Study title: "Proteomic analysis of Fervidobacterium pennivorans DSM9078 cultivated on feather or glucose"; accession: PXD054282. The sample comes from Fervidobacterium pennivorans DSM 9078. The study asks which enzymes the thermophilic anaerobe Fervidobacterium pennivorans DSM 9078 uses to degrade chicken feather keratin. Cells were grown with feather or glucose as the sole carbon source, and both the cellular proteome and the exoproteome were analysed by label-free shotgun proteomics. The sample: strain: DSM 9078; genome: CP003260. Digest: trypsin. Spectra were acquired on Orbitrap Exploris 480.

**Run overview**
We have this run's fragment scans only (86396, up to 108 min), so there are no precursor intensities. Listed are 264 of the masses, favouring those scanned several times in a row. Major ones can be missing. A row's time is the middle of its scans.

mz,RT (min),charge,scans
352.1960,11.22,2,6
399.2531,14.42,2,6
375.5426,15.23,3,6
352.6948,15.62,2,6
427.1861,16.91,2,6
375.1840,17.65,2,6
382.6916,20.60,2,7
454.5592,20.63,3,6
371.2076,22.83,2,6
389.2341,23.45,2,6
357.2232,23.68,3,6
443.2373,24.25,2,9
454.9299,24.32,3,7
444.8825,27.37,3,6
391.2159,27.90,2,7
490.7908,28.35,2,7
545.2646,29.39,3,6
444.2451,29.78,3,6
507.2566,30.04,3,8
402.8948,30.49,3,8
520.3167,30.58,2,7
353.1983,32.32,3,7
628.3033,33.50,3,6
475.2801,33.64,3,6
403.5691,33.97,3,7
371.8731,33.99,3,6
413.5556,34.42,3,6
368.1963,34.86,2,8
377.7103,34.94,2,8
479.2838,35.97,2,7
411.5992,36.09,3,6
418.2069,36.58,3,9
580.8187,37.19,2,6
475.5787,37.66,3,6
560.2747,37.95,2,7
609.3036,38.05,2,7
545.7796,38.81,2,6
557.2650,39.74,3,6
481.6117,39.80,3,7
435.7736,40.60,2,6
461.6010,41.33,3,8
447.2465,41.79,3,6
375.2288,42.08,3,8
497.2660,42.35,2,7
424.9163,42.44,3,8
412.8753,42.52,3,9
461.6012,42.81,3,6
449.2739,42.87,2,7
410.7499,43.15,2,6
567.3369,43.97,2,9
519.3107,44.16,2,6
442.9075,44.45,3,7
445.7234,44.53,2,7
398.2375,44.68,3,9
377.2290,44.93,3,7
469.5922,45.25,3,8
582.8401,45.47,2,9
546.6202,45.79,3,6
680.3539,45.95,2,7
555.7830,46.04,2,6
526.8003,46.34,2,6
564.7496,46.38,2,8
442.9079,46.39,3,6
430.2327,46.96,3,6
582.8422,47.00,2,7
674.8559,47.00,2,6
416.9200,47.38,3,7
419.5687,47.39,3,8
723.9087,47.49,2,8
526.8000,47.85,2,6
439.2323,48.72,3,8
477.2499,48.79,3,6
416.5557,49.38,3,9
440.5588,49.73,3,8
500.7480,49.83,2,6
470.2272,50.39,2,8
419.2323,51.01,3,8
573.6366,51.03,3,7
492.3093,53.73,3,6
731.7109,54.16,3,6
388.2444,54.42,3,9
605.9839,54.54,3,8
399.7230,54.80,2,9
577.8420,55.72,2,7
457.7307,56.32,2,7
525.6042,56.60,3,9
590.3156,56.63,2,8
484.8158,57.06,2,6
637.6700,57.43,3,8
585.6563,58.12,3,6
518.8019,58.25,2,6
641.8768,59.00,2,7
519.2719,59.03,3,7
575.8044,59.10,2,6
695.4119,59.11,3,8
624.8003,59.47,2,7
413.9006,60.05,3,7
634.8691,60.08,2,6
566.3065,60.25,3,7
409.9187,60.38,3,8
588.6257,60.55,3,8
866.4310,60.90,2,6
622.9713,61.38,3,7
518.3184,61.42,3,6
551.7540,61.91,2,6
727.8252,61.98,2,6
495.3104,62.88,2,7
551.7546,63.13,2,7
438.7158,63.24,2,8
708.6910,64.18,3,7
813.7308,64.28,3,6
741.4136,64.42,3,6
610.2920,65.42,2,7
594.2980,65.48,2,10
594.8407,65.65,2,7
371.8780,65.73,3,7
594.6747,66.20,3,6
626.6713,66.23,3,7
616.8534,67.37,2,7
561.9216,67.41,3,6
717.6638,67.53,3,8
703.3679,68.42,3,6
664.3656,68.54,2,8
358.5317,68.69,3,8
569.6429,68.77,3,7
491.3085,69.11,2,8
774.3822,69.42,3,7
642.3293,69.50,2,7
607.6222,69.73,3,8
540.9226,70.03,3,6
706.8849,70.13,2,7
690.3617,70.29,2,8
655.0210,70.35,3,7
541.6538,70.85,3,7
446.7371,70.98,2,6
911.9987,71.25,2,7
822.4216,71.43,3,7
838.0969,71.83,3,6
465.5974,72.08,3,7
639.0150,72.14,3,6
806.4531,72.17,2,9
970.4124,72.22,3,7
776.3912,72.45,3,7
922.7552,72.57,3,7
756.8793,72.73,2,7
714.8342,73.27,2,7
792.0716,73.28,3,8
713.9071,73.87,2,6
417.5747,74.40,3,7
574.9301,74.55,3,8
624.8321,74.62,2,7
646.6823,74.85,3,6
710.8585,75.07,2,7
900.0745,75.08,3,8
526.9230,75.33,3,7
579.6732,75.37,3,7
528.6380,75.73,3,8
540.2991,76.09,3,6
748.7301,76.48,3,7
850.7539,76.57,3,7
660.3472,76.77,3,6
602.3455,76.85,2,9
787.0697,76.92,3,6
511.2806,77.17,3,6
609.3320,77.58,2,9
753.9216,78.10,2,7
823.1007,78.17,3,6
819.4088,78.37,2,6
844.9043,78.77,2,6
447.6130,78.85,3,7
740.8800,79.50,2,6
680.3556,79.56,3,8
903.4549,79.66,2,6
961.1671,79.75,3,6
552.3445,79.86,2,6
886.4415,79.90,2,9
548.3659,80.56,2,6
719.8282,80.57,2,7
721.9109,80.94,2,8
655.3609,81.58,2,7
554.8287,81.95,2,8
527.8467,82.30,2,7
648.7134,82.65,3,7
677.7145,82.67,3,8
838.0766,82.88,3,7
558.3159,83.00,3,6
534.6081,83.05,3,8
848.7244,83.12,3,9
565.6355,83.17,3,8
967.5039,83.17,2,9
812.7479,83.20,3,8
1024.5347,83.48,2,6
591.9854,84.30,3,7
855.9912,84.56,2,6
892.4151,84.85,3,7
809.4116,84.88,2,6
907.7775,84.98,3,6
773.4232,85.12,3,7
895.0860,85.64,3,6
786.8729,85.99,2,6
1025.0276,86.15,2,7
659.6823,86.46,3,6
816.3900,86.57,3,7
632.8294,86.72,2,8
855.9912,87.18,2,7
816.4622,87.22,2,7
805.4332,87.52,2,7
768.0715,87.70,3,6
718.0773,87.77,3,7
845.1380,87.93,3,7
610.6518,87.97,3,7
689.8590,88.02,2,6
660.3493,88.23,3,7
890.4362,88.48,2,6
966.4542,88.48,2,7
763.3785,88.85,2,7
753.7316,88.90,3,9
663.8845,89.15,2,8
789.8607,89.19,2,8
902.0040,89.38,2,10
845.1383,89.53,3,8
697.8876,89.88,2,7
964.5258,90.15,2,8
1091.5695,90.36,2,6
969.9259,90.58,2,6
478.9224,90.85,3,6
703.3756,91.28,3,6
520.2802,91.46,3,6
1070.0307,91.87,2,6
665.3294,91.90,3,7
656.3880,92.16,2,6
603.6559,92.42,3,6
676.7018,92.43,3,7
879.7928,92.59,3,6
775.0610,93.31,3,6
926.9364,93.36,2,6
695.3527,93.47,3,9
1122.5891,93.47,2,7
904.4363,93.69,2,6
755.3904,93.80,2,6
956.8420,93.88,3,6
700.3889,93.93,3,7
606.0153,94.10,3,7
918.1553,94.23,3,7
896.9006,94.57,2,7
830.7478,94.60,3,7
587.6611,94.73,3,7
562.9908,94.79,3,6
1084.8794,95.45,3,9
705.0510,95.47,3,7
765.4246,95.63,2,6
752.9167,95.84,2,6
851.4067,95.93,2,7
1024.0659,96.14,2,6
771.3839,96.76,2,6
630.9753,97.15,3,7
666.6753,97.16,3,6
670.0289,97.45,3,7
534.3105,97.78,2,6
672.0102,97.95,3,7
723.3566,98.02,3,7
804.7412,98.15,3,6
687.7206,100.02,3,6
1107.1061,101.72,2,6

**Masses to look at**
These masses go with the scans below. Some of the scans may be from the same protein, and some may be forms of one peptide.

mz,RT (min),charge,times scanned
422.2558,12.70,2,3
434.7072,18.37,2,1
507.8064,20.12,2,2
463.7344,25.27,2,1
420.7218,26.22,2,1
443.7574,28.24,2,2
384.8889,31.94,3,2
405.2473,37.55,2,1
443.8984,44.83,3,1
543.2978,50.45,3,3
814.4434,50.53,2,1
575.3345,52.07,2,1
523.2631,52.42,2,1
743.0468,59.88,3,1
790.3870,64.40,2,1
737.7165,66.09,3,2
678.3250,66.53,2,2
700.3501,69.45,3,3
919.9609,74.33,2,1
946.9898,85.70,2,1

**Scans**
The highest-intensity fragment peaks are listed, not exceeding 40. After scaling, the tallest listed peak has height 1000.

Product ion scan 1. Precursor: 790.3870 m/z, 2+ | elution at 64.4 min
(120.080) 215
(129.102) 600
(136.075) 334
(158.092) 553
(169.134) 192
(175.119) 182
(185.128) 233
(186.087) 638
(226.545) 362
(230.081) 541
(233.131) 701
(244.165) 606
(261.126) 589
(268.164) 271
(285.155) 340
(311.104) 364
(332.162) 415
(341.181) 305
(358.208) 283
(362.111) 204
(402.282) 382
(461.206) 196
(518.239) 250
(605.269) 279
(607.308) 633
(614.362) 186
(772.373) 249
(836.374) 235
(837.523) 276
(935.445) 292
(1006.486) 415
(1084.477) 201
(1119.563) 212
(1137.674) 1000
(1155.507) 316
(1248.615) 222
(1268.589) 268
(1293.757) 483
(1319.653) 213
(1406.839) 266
Call: M[Oxidation]LAELAVNDPESFK
Estimated confidence: 0.99
Source protein: Large ribosomal subunit protein bL20 (rplT, H9UA49)
Annotated peaks: imm. F (120.080) | y1-H2O (129.102) | a2 (233.131) | b2 (261.126) | b3-CH4SO (268.164) | b3 (332.162) | b4 (461.206) | y5 (607.308) | y7 (836.374) | y8 (935.445) | y9 (1006.486) | y10 (1119.563) | y11 (1248.615) | b12-H2O (1268.589) | y12 (1319.653)
Probably mixed in: NAVDLNAPAVIGVPANKLPDVRK (3+, m/z 791.12): b2 (186.087) | b3 (285.155) | y3 (402.282) | y5 (614.362) | y10 (1137.674) | y12 (1293.757) | y13 (1406.839)

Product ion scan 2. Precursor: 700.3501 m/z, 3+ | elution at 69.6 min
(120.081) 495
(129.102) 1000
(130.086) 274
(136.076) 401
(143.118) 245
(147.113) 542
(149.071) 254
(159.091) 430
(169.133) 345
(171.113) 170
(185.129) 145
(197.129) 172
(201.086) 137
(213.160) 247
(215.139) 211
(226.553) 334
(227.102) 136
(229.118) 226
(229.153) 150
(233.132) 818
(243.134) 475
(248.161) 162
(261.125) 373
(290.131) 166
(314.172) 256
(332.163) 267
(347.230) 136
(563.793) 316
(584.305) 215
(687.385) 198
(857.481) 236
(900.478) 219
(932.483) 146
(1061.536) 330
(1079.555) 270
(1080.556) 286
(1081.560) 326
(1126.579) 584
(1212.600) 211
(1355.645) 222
Against scan 1, this peptide measures about 519.27 Da heavier. The peaks in common include that scan's b2 and b3. Moved by the same mass: that scan's y5 to 1126.579 (y9 here), y7 to 1355.645 (y11 here).
Call: M[Oxidation]LAELAVNDPESFKEYVK
Estimated confidence: 0.90
Source protein: Large ribosomal subunit protein bL20 (rplT, H9UA49)
Annotated peaks: imm. F (120.081) | y1-H2O (129.102) | y1-NH3 (130.086) | imm. Y (136.076) | y1 (147.113) | b2-CH4SO (197.129) | y2-NH3 (229.153) | a2 (233.132) | b2 (261.125) | LAE internal (314.172) | b3 (332.163) | y9²⁺ (563.793) | y7 (900.478) | y9 (1126.579) | y11 (1355.645)

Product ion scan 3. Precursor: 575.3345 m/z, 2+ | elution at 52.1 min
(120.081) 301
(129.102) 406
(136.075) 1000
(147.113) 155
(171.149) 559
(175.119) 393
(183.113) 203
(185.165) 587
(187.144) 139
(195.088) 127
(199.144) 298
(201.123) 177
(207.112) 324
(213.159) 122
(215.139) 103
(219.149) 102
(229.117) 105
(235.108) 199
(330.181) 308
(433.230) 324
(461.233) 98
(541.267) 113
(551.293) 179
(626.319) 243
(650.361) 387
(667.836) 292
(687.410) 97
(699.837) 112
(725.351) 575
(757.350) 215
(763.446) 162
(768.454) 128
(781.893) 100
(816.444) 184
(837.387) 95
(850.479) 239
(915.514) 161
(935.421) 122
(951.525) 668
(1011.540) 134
Call: VVTSIVVNYR
Estimated confidence: 0.99
Source protein: Multisubunit Na+/H+ antiporter, MnhB subunit (Ferpe_2018, H9UEX2)
Annotated peaks: imm. Y (136.075) | a2 (171.149) | y1 (175.119) | b2 (199.144) | y4 (551.293) | y5 (650.361) | y6 (763.446) | y7 (850.479) | y8 (951.525)

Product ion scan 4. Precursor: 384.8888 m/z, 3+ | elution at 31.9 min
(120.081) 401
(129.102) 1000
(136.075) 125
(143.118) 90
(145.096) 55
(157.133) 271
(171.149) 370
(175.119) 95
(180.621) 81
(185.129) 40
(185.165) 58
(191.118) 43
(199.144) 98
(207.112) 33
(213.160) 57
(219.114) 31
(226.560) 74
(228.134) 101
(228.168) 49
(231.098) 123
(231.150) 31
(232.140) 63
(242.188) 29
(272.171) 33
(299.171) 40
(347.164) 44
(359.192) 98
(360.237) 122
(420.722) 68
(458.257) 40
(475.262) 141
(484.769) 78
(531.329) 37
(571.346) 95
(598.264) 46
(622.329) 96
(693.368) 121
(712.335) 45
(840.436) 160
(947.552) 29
Call: ALKFAFDGRK
Estimated confidence: 0.99
Source protein: Large ribosomal subunit protein bL20 (rplT, H9UA49)
Annotated peaks: imm. F (120.081) | y1-H2O (129.102) | a2 (157.133) | y3²⁺ (180.621) | b2 (185.129) | y3 (360.237) | y7²⁺ (420.722) | y4 (475.262) | y8²⁺ (484.769) | b5 (531.329) | y5 (622.329) | y6 (693.368) | y7 (840.436)

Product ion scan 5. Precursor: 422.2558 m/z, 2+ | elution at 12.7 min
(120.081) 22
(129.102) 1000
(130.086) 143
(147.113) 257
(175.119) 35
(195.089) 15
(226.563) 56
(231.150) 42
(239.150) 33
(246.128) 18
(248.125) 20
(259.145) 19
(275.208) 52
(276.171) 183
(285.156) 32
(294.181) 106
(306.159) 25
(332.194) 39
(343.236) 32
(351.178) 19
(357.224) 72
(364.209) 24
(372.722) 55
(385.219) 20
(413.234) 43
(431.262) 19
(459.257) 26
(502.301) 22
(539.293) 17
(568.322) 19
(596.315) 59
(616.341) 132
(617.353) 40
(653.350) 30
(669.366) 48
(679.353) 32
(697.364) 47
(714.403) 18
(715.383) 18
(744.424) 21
Call: VKNAVNAK
Estimated confidence: 0.99
Source protein: Large ribosomal subunit protein bL20 (rplT, H9UA49)
Annotated peaks: y1-H2O (129.102) | y1-NH3 (130.086) | y1 (147.113) | NAV internal (285.156) | y3 (332.194) | y7-NH3²⁺ (364.209) | y7²⁺ (372.722) | y4 (431.262) | y5 (502.301) | y6 (616.341)

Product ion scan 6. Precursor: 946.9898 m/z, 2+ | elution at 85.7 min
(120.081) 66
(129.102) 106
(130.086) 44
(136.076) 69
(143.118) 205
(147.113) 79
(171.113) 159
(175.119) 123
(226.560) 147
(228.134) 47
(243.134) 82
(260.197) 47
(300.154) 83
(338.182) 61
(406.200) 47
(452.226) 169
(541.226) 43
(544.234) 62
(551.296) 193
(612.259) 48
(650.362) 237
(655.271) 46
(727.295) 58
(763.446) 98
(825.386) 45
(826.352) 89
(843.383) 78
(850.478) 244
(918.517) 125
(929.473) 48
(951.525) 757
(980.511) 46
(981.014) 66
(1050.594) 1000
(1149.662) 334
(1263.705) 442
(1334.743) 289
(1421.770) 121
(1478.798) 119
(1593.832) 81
Compared with scan 3, the neutral mass is about 743.31 Da heavier. Recurring here: that scan's y1, y4, y5, y6, y7 and y8.
Call: GLEDGSANVVTSIVVNYR
Estimated confidence: 0.99
Source protein: Multisubunit Na+/H+ antiporter, MnhB subunit (Ferpe_2018, H9UEX2)
Annotated peaks: imm. Y (136.076) | a2 (143.118) | b2 (171.113) | y1 (175.119) | LE internal (243.134) | b3 (300.154) | y2 (338.182) | y3 (452.226) | b6-H2O (541.226) | y4 (551.296) | b7-H2O (612.259) | y5 (650.362) | b8-NH3 (727.295) | y6 (763.446) | b9-NH3 (826.352) | b9 (843.383) | y7 (850.478) | y8 (951.525) | y9 (1050.594) | y10 (1149.662) | y11 (1263.705) | y12 (1334.743) | y13 (1421.770) | y14 (1478.798) | y15 (1593.832)

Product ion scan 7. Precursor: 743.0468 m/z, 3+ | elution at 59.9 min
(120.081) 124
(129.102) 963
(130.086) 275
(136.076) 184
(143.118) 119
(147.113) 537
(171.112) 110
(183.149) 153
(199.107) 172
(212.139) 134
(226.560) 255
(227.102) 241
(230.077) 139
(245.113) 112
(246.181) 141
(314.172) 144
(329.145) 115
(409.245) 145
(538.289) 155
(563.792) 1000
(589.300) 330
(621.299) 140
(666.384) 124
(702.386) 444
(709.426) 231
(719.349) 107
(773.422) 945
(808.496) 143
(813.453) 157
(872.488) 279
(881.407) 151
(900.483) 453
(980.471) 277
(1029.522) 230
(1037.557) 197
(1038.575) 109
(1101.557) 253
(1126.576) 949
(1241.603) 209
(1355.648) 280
Against scan 2, the neutral mass is about 128.09 Da heavier. Shared peaks include scan 2's y1, y7, y9, y9²⁺ and y11.
Call: KM[Oxidation]LAELAVNDPESFKEYVK
Estimated confidence: 0.99
Source protein: Large ribosomal subunit protein bL20 (rplT, H9UA49)
Annotated peaks: imm. F (120.081) | y1-H2O (129.102) | y1-NH3 (130.086) | imm. Y (136.076) | AV-CO internal (143.118) | y1 (147.113) | AV internal (171.112) | PE-CO internal (199.107) | b2-CH4SO (212.139) | PE internal (227.102) | ND internal (230.077) | y2 (246.181) | LAE internal (314.172) | VND internal (329.145) | y3 (409.245) | y4 (538.289) | y9²⁺ (563.792) | b5 (589.300) | y10²⁺ (621.299) | y5 (666.384) | b6 (702.386) | b7-CH4SO (709.426) | y12-NH3²⁺ (719.349) | b7 (773.422) | b8-CH4SO (808.496) | y6 (813.453) | b8 (872.488) | y7 (900.483) | y8 (1029.522) | b10-CH4SO (1037.557) | b10 (1101.557) | y9 (1126.576) | y10 (1241.603) | y11 (1355.648)

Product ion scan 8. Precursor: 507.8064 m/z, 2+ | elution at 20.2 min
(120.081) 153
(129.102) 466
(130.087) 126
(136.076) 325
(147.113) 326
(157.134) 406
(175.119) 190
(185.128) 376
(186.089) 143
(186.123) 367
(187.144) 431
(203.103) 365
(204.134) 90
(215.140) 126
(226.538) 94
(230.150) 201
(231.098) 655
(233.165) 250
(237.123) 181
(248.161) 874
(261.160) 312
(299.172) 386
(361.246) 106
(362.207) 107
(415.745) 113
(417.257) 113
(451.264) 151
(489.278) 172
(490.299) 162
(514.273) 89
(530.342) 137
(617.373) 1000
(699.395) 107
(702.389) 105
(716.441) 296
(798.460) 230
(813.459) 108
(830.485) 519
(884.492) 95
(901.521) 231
Call: LANVSINRK
Estimated confidence: 0.99
Source protein: Large ribosomal subunit protein bL20 (rplT, H9UA49)
Annotated peaks: y1-H2O (129.102) | y1-NH3 (130.087) | y1 (147.113) | a2 (157.134) | b2 (185.128) | AN internal (186.089) | b3 (299.172) | y7²⁺ (415.745) | y3 (417.257) | y8²⁺ (451.264) | y4 (530.342) | y5 (617.373) | y6 (716.441) | y7-NH3 (813.459) | y7 (830.485) | y8-NH3 (884.492) | y8 (901.521)

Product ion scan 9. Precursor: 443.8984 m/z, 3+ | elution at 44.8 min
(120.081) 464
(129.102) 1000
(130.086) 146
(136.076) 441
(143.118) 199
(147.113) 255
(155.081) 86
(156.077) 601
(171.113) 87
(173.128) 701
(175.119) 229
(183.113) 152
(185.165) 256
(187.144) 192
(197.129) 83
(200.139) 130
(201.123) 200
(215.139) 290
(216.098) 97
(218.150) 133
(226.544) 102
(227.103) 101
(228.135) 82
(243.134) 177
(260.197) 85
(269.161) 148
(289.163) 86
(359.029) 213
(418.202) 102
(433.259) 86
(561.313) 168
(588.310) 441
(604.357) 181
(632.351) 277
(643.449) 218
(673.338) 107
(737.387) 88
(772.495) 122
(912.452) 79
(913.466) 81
Call: NEGLKYNELIH
Estimated confidence: 0.35
Other possibilities: PEWKVVDEEAK (0.10); something else (0.55)
More than one sequence is compatible with the scan.
Source protein: Large ribosomal subunit protein bL20 (rplT, H9UA49), if the peptide is right
Annotated peaks, taking the likeliest candidate: imm. Y (136.076) | y1 (156.077) | a2 (216.098) | y2 (269.161)

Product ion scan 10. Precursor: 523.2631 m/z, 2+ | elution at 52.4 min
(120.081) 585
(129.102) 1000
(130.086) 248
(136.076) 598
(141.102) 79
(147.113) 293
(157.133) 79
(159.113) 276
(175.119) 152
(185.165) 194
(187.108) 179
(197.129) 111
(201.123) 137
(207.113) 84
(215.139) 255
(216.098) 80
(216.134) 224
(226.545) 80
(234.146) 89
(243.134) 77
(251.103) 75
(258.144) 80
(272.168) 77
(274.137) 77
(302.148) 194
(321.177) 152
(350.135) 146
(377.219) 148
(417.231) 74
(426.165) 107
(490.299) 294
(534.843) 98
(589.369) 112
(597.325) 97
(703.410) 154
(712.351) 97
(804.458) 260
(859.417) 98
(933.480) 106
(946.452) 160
Call: VSFDYISKS
Estimated confidence: 0.99
Source protein: Multisubunit Na+/H+ antiporter, MnhB subunit (Ferpe_2018, H9UEX2)
Annotated peaks: imm. F (120.081) | imm. Y (136.076) | a2 (159.113) | b2 (187.108) | y2-H2O (216.134) | y2 (234.146) | y3 (321.177) | SFD internal (350.135) | y4-NH3 (417.231) | FDY internal (426.165) | y5 (597.325) | y6 (712.351) | y7 (859.417) | y8 (946.452)

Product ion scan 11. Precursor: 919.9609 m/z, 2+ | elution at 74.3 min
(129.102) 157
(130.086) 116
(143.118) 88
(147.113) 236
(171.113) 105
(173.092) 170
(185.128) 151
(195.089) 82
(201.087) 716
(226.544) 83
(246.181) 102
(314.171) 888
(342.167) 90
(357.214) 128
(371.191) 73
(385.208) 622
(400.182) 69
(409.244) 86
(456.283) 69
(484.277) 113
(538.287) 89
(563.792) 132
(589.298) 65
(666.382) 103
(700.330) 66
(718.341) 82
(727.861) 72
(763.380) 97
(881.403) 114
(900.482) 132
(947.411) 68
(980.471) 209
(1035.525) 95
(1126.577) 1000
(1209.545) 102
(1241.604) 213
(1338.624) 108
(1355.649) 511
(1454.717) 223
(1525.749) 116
Relative to scan 2, the neutral mass is about 260.12 Da lighter. Recurring here: scan 2's y1, y7, y9, y9²⁺ and y11.
Call: AELAVNDPESFKEYVK
Estimated confidence: 0.99
Source protein: Large ribosomal subunit protein bL20 (rplT, H9UA49)
Annotated peaks: y1-H2O (129.102) | y1-NH3 (130.086) | AV-CO internal (143.118) | y1 (147.113) | AV internal (171.113) | a2 (173.092) | LA internal (185.128) | b2 (201.087) | y2 (246.181) | b3 (314.171) | a4 (357.214) | b4 (385.208) | AVND internal (400.182) | y3 (409.244) | a5 (456.283) | b5 (484.277) | y4 (538.287) | y9²⁺ (563.792) | PESFK internal (589.298) | y5 (666.382) | PESFKE internal (718.341) | y12²⁺ (727.861) | y13²⁺ (763.380) | y7 (900.482) | y9 (1126.577) | y10 (1241.604) | y11-NH3 (1338.624) | y11 (1355.649) | y12 (1454.717) | y13 (1525.749)

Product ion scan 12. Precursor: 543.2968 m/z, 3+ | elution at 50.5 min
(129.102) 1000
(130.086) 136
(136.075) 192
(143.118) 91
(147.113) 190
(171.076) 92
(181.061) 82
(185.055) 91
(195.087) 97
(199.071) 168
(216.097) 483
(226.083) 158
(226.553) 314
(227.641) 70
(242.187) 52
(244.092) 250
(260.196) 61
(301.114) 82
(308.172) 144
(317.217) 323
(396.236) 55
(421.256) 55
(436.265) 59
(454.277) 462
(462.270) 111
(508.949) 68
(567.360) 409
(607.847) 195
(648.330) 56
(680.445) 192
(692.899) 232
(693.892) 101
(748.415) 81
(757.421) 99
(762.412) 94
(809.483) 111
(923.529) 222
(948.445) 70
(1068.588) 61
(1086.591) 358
Call: NEGLKYNELIHGLK
Estimated confidence: 0.99
Source protein: Large ribosomal subunit protein bL20 (rplT, H9UA49)
Annotated peaks: y1-H2O (129.102) | y1-NH3 (130.086) | imm. Y (136.075) | y1 (147.113) | HG internal (195.087) | a2 (216.097) | b2-H2O (226.083) | y4²⁺ (227.641) | y2-H2O (242.187) | b2 (244.092) | y2 (260.196) | b3 (301.114) | IHG internal (308.172) | y3 (317.217) | LIHG internal (421.256) | y4-H2O (436.265) | y4 (454.277) | y8²⁺ (462.270) | y5 (567.360) | y10²⁺ (607.847) | y6 (680.445) | y12²⁺ (692.899) | y13-H2O²⁺ (748.415) | y13²⁺ (757.421) | y7 (809.483) | y8 (923.529) | b8 (948.445) | y9-H2O (1068.588) | y9 (1086.591)

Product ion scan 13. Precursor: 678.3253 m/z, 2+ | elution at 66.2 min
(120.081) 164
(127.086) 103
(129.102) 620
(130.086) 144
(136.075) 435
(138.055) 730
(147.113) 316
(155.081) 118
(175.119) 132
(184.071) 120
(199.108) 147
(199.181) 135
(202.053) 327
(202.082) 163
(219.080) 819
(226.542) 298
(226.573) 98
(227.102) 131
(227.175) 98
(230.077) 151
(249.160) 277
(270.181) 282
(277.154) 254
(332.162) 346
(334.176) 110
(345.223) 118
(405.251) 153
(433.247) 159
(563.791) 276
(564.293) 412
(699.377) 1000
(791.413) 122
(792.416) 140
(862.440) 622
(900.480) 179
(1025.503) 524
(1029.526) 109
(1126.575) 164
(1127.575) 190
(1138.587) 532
Compared with scan 11, the neutral mass is about 483.27 Da lighter. Recurring here: scan 11's y1, y7, y9 and y9²⁺.
Call: NDPESFKEYVK
Estimated confidence: 0.80
Other possibilities: something else (0.20)
Source protein: Large ribosomal subunit protein bL20 (rplT, H9UA49), if the peptide is right
Annotated peaks: imm. F (120.081) | y1-H2O (129.102) | y1-NH3 (130.086) | imm. Y (136.075) | y1 (147.113) | a2 (202.082) | b2 (230.077) | y9²⁺ (563.791) | y7 (900.480) | y8 (1029.526) | y9 (1126.575) | y9 isotope (1127.575)

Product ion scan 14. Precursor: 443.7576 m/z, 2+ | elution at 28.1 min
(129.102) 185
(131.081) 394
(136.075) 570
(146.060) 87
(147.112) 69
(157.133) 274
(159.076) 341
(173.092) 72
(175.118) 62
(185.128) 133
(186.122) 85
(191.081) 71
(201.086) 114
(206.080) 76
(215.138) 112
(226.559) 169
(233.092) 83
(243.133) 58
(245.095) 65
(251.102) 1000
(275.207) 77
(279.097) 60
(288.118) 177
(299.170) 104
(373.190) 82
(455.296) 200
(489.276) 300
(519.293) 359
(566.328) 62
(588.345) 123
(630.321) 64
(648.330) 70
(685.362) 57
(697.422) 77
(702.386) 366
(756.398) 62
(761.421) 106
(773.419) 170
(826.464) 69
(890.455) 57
Relative to scan 8, the neutral mass is about 128.10 Da lighter. Recurring here: scan 8's b2 and b3. Moved by the same mass: that scan's y5 to 489.276 (y4 here), y6 to 588.345 (y5 here), y7 to 702.386 (y6 here), y8 to 773.419 (y7 here).
Call: LANVSINR
Estimated confidence: 0.99
Source protein: Large ribosomal subunit protein bL20 (rplT, H9UA49)
Annotated peaks: a2 (157.133) | y1 (175.118) | b2 (185.128) | b3 (299.170) | y4 (489.276) | y5 (588.345) | y6-NH3 (685.362) | y6 (702.386) | y7-NH3 (756.398) | y7 (773.419)

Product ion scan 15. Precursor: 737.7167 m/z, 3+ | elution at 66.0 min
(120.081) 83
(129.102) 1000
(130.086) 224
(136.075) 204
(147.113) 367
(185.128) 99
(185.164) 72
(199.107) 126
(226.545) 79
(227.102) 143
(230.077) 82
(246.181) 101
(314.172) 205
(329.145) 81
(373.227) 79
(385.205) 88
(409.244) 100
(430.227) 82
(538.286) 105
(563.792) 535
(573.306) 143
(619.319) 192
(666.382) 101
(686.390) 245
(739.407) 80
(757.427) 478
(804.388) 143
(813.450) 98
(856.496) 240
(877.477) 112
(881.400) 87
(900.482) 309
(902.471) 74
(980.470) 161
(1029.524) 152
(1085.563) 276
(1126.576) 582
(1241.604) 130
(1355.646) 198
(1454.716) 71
Relative to scan 7, this peptide measures about 15.99 Da lighter. The peaks in common include that scan's y5, y6, y7, y8, y9, y9²⁺, y10 and y11. Moved by the same mass: scan 7's b5 to 573.306, b6 to 686.390, b7 to 757.427, b8 to 856.496, b10 to 1085.563.
Call: KMLAELAVNDPESFKEYVK
Estimated confidence: 0.99
Source protein: Large ribosomal subunit protein bL20 (rplT, H9UA49)
Annotated peaks: imm. F (120.081) | y1-H2O (129.102) | y1-NH3 (130.086) | imm. Y (136.075) | y1 (147.113) | LA internal (185.128) | PE-CO internal (199.107) | PE internal (227.102) | ND internal (230.077) | y2 (246.181) | LAE internal (314.172) | VND internal (329.145) | b3 (373.227) | AELA internal (385.205) | y3 (409.244) | y4 (538.286) | y9²⁺ (563.792) | b5 (573.306) | y5 (666.382) | b6 (686.390) | b7 (757.427) | y6 (813.450) | b8 (856.496) | y7 (900.482) | y8 (1029.524) | b10 (1085.563) | y9 (1126.576) | y10 (1241.604) | y11 (1355.646) | y12 (1454.716)

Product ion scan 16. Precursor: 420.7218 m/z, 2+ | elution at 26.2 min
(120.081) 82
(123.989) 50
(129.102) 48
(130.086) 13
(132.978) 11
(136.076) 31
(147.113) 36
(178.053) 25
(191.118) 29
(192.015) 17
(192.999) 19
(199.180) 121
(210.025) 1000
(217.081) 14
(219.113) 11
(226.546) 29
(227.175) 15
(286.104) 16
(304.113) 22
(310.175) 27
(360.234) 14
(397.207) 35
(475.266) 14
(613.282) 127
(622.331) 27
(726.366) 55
Compared with scan 4, this peptide measures about 312.22 Da lighter. Shared peaks include that scan's y3, y4 and y5. Shifted by that mass: that scan's b5 to 219.113 (b2 here).
Call: FAFDGRK
Estimated confidence: 0.90
Source protein: Large ribosomal subunit protein bL20 (rplT, H9UA49)
Annotated peaks: imm. F (120.081) | y1-H2O (129.102) | y1-NH3 (130.086) | y1 (147.113) | a2 (191.118) | b2 (219.113) | y3 (360.234) | y4 (475.266) | y5 (622.331)

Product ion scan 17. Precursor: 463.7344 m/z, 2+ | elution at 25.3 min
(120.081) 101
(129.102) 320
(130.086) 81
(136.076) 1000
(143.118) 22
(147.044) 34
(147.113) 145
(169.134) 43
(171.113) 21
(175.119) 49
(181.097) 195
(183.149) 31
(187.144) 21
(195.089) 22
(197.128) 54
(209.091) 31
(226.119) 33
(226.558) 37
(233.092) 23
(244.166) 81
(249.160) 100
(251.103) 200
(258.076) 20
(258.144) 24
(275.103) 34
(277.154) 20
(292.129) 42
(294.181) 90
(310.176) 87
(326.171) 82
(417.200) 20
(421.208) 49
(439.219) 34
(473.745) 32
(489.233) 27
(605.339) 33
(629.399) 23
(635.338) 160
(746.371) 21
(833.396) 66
Call: YQPVEYK
Estimated confidence: 0.95
Source protein: Multisubunit Na+/H+ antiporter, MnhB subunit (Ferpe_2018, H9UEX2)
Annotated peaks: y1-H2O (129.102) | y1-NH3 (130.086) | imm. Y (136.076) | y1 (147.113) | PV-CO internal (169.134) | PV internal (197.128) | QP internal (226.119) | b2-NH3 (275.103) | b2 (292.129) | y2 (310.176) | PVE internal (326.171) | y3-H2O (421.208) | y3 (439.219) | PVEY internal (489.233) | y5 (635.338) | y6-NH3 (746.371)

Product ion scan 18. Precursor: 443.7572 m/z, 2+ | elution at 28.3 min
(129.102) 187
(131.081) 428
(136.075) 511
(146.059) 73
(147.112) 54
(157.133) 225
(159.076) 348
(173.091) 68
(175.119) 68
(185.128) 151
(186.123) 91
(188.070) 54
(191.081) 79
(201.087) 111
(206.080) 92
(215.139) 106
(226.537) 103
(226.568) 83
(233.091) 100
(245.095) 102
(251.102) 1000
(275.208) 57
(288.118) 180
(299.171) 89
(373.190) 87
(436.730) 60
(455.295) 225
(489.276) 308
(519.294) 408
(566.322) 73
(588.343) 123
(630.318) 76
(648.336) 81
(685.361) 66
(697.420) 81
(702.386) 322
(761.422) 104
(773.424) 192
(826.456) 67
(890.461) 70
Same precursor as scan 14 and at about the same time. Recurring here: that scan's b2, b3, y1, y4, y5, y6 and y7.
Call: LANVSINR
Estimated confidence: 0.99
Source protein: Large ribosomal subunit protein bL20 (rplT, H9UA49)
Annotated peaks: a2 (157.133) | y1 (175.119) | b2 (185.128) | b3 (299.171) | y4 (489.276) | y5 (588.343) | y6-NH3 (685.361) | y6 (702.386) | y7 (773.424)
Probably mixed in: DYSAELEPM[Oxidation]KK (3+, m/z 442.88): y1 (147.112) | y2 (275.208) | y4 (519.294) | y5 (648.336) | y6 (761.422) | y7 (890.461)

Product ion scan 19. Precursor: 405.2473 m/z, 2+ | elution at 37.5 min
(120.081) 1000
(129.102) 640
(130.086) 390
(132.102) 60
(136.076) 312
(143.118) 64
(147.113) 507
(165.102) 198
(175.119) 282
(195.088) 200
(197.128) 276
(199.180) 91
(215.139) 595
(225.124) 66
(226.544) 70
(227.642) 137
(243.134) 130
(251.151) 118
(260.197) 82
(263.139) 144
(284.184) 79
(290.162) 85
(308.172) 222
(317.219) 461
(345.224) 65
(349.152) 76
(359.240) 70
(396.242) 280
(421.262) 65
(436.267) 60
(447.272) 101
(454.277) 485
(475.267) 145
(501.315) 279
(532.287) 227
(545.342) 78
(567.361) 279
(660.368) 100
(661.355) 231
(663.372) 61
Compared with scan 12, this peptide measures about 818.39 Da lighter. Recurring here: scan 12's y1, y2, y3, y4, y4²⁺ and y5.
Call: ELIHGLK
Estimated confidence: 0.99
Source protein: Large ribosomal subunit protein bL20 (rplT, H9UA49)
Annotated peaks: y1-H2O (129.102) | y1-NH3 (130.086) | y1 (147.113) | HG internal (195.088) | a2 (215.139) | b2-H2O (225.124) | y4²⁺ (227.642) | b2 (243.134) | IH internal (251.151) | y2 (260.197) | y5²⁺ (284.184) | IHG internal (308.172) | y3 (317.219) | parent-H2O²⁺ (396.242) | y4-H2O (436.267) | y4 (454.277) | b4-H2O (475.267) | b5-H2O (532.287) | y5 (567.361)

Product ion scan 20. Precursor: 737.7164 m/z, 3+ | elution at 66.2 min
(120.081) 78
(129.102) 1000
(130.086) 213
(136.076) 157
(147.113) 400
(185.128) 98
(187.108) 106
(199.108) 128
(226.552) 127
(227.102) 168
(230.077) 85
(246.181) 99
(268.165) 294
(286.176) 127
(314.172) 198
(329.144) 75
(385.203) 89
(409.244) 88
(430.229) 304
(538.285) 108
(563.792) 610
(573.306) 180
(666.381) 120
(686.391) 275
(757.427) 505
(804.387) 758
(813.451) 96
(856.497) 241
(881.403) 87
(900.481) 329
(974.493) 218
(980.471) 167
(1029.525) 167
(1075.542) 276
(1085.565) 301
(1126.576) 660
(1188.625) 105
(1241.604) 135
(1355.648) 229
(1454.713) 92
The same precursor as scan 15 and at about the same time. Shared peaks include scan 15's y6, y7, y8, y9, y9²⁺, y10, y11 and y12.
Call: KMLAELAVNDPESFKEYVK
Estimated confidence: 0.99
Source protein: Large ribosomal subunit protein bL20 (rplT, H9UA49)
Annotated peaks: imm. F (120.081) | y1-H2O (129.102) | y1-NH3 (130.086) | imm. Y (136.076) | y1 (147.113) | LA internal (185.128) | PE-CO internal (199.108) | PE internal (227.102) | ND internal (230.077) | y2 (246.181) | LAE internal (314.172) | VND internal (329.144) | y3 (409.244) | y4 (538.285) | y9²⁺ (563.792) | b5 (573.306) | y5 (666.381) | b6 (686.391) | b7 (757.427) | y6 (813.451) | b8 (856.497) | y7 (900.481) | y8 (1029.525) | b10 (1085.565) | y9 (1126.576) | y10 (1241.604) | y11 (1355.648) | y12 (1454.713)

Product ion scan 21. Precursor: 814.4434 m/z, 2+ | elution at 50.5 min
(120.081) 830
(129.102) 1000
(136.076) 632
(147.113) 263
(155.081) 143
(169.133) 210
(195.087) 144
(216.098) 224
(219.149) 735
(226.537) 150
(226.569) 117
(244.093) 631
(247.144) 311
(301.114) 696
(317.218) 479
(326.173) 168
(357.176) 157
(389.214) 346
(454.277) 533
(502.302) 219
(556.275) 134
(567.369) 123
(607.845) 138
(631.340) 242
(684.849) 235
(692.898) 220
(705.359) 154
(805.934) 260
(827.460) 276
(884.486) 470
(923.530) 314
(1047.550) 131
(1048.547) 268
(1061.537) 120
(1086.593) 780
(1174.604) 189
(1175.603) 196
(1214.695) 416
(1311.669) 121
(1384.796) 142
Same neutral mass as scan 12, at another charge and at about the same time. Recurring here: that scan's b3, y1, y3, y4, y8, y9, y10²⁺ and y12²⁺.
Call: NEGLKYNELIHGLK
Estimated confidence: 0.99
Source protein: Large ribosomal subunit protein bL20 (rplT, H9UA49)
Annotated peaks: y1-H2O (129.102) | imm. Y (136.076) | y1 (147.113) | HG internal (195.087) | a2 (216.098) | b2 (244.093) | b3 (301.114) | y3 (317.218) | NEL internal (357.176) | y4 (454.277) | y10²⁺ (607.845) | b12²⁺ (684.849) | y12²⁺ (692.898) | b6 (705.359) | parent-NH3²⁺ (805.934) | y8 (923.530) | y9 (1086.593) | b10 (1174.604) | b10 isotope (1175.603) | y10 (1214.695) | b11 (1311.669) | y12 (1384.796)

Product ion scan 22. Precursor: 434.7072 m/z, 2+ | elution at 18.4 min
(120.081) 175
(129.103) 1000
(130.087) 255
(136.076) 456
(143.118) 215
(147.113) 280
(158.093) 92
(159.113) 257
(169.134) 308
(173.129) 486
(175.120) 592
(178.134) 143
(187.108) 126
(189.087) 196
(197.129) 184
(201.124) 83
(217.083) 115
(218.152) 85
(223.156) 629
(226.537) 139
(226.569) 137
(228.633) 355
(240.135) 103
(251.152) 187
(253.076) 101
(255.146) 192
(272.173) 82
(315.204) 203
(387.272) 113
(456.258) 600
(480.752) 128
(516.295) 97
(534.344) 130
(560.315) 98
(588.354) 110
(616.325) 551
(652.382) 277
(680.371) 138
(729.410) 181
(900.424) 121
Call: unidentified

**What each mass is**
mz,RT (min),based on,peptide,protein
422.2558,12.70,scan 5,VKNAVNAK,rplT
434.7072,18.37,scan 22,no label,-
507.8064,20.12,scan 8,LANVSINRK,rplT
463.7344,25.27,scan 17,YQPVEYK,"Multisubunit Na+/H+ antiporter, MnhB subunit (H9UEX2)"
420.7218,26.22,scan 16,FAFDGRK,rplT
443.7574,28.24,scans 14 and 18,LANVSINR,rplT
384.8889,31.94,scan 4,ALKFAFDGRK,rplT
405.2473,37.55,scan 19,ELIHGLK,rplT
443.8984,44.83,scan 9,NEGLKYNELIH (only a guess),"rplT, if the peptide is right"
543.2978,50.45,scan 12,NEGLKYNELIHGLK,rplT
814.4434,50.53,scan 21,NEGLKYNELIHGLK,rplT
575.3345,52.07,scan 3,VVTSIVVNYR,"Multisubunit Na+/H+ antiporter, MnhB subunit (H9UEX2)"
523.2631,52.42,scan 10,VSFDYISKS,"Multisubunit Na+/H+ antiporter, MnhB subunit (H9UEX2)"
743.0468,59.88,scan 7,KM[Oxidation]LAELAVNDPESFKEYVK,rplT
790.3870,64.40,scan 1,M[Oxidation]LAELAVNDPESFK,rplT
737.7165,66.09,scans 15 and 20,KMLAELAVNDPESFKEYVK,rplT
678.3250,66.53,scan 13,NDPESFKEYVK (uncertain),"rplT, if the peptide is right"
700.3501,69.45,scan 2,M[Oxidation]LAELAVNDPESFKEYVK,rplT
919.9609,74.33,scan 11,AELAVNDPESFKEYVK,rplT
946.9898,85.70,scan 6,GLEDGSANVVTSIVVNYR,"Multisubunit Na+/H+ antiporter, MnhB subunit (H9UEX2)"

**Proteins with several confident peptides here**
- Scans 1, 2, 4, 5, 7, 8, 11, 12, 14, 15, 16, 18, 19, 20 and 21: 11 peptides of Large ribosomal subunit protein bL20 (rplT, H9UA49). These scans cover residues 3-10, 41-50 and 70-110 of its 118 residues. Scans 9 and 13 may belong here too.
- Scans 3, 6, 10 and 17: 4 peptides of Multisubunit Na+/H+ antiporter, MnhB subunit (Ferpe_2018, H9UEX2). These scans cover residues 37-45, 50-56 and 60-77 of its 242 residues.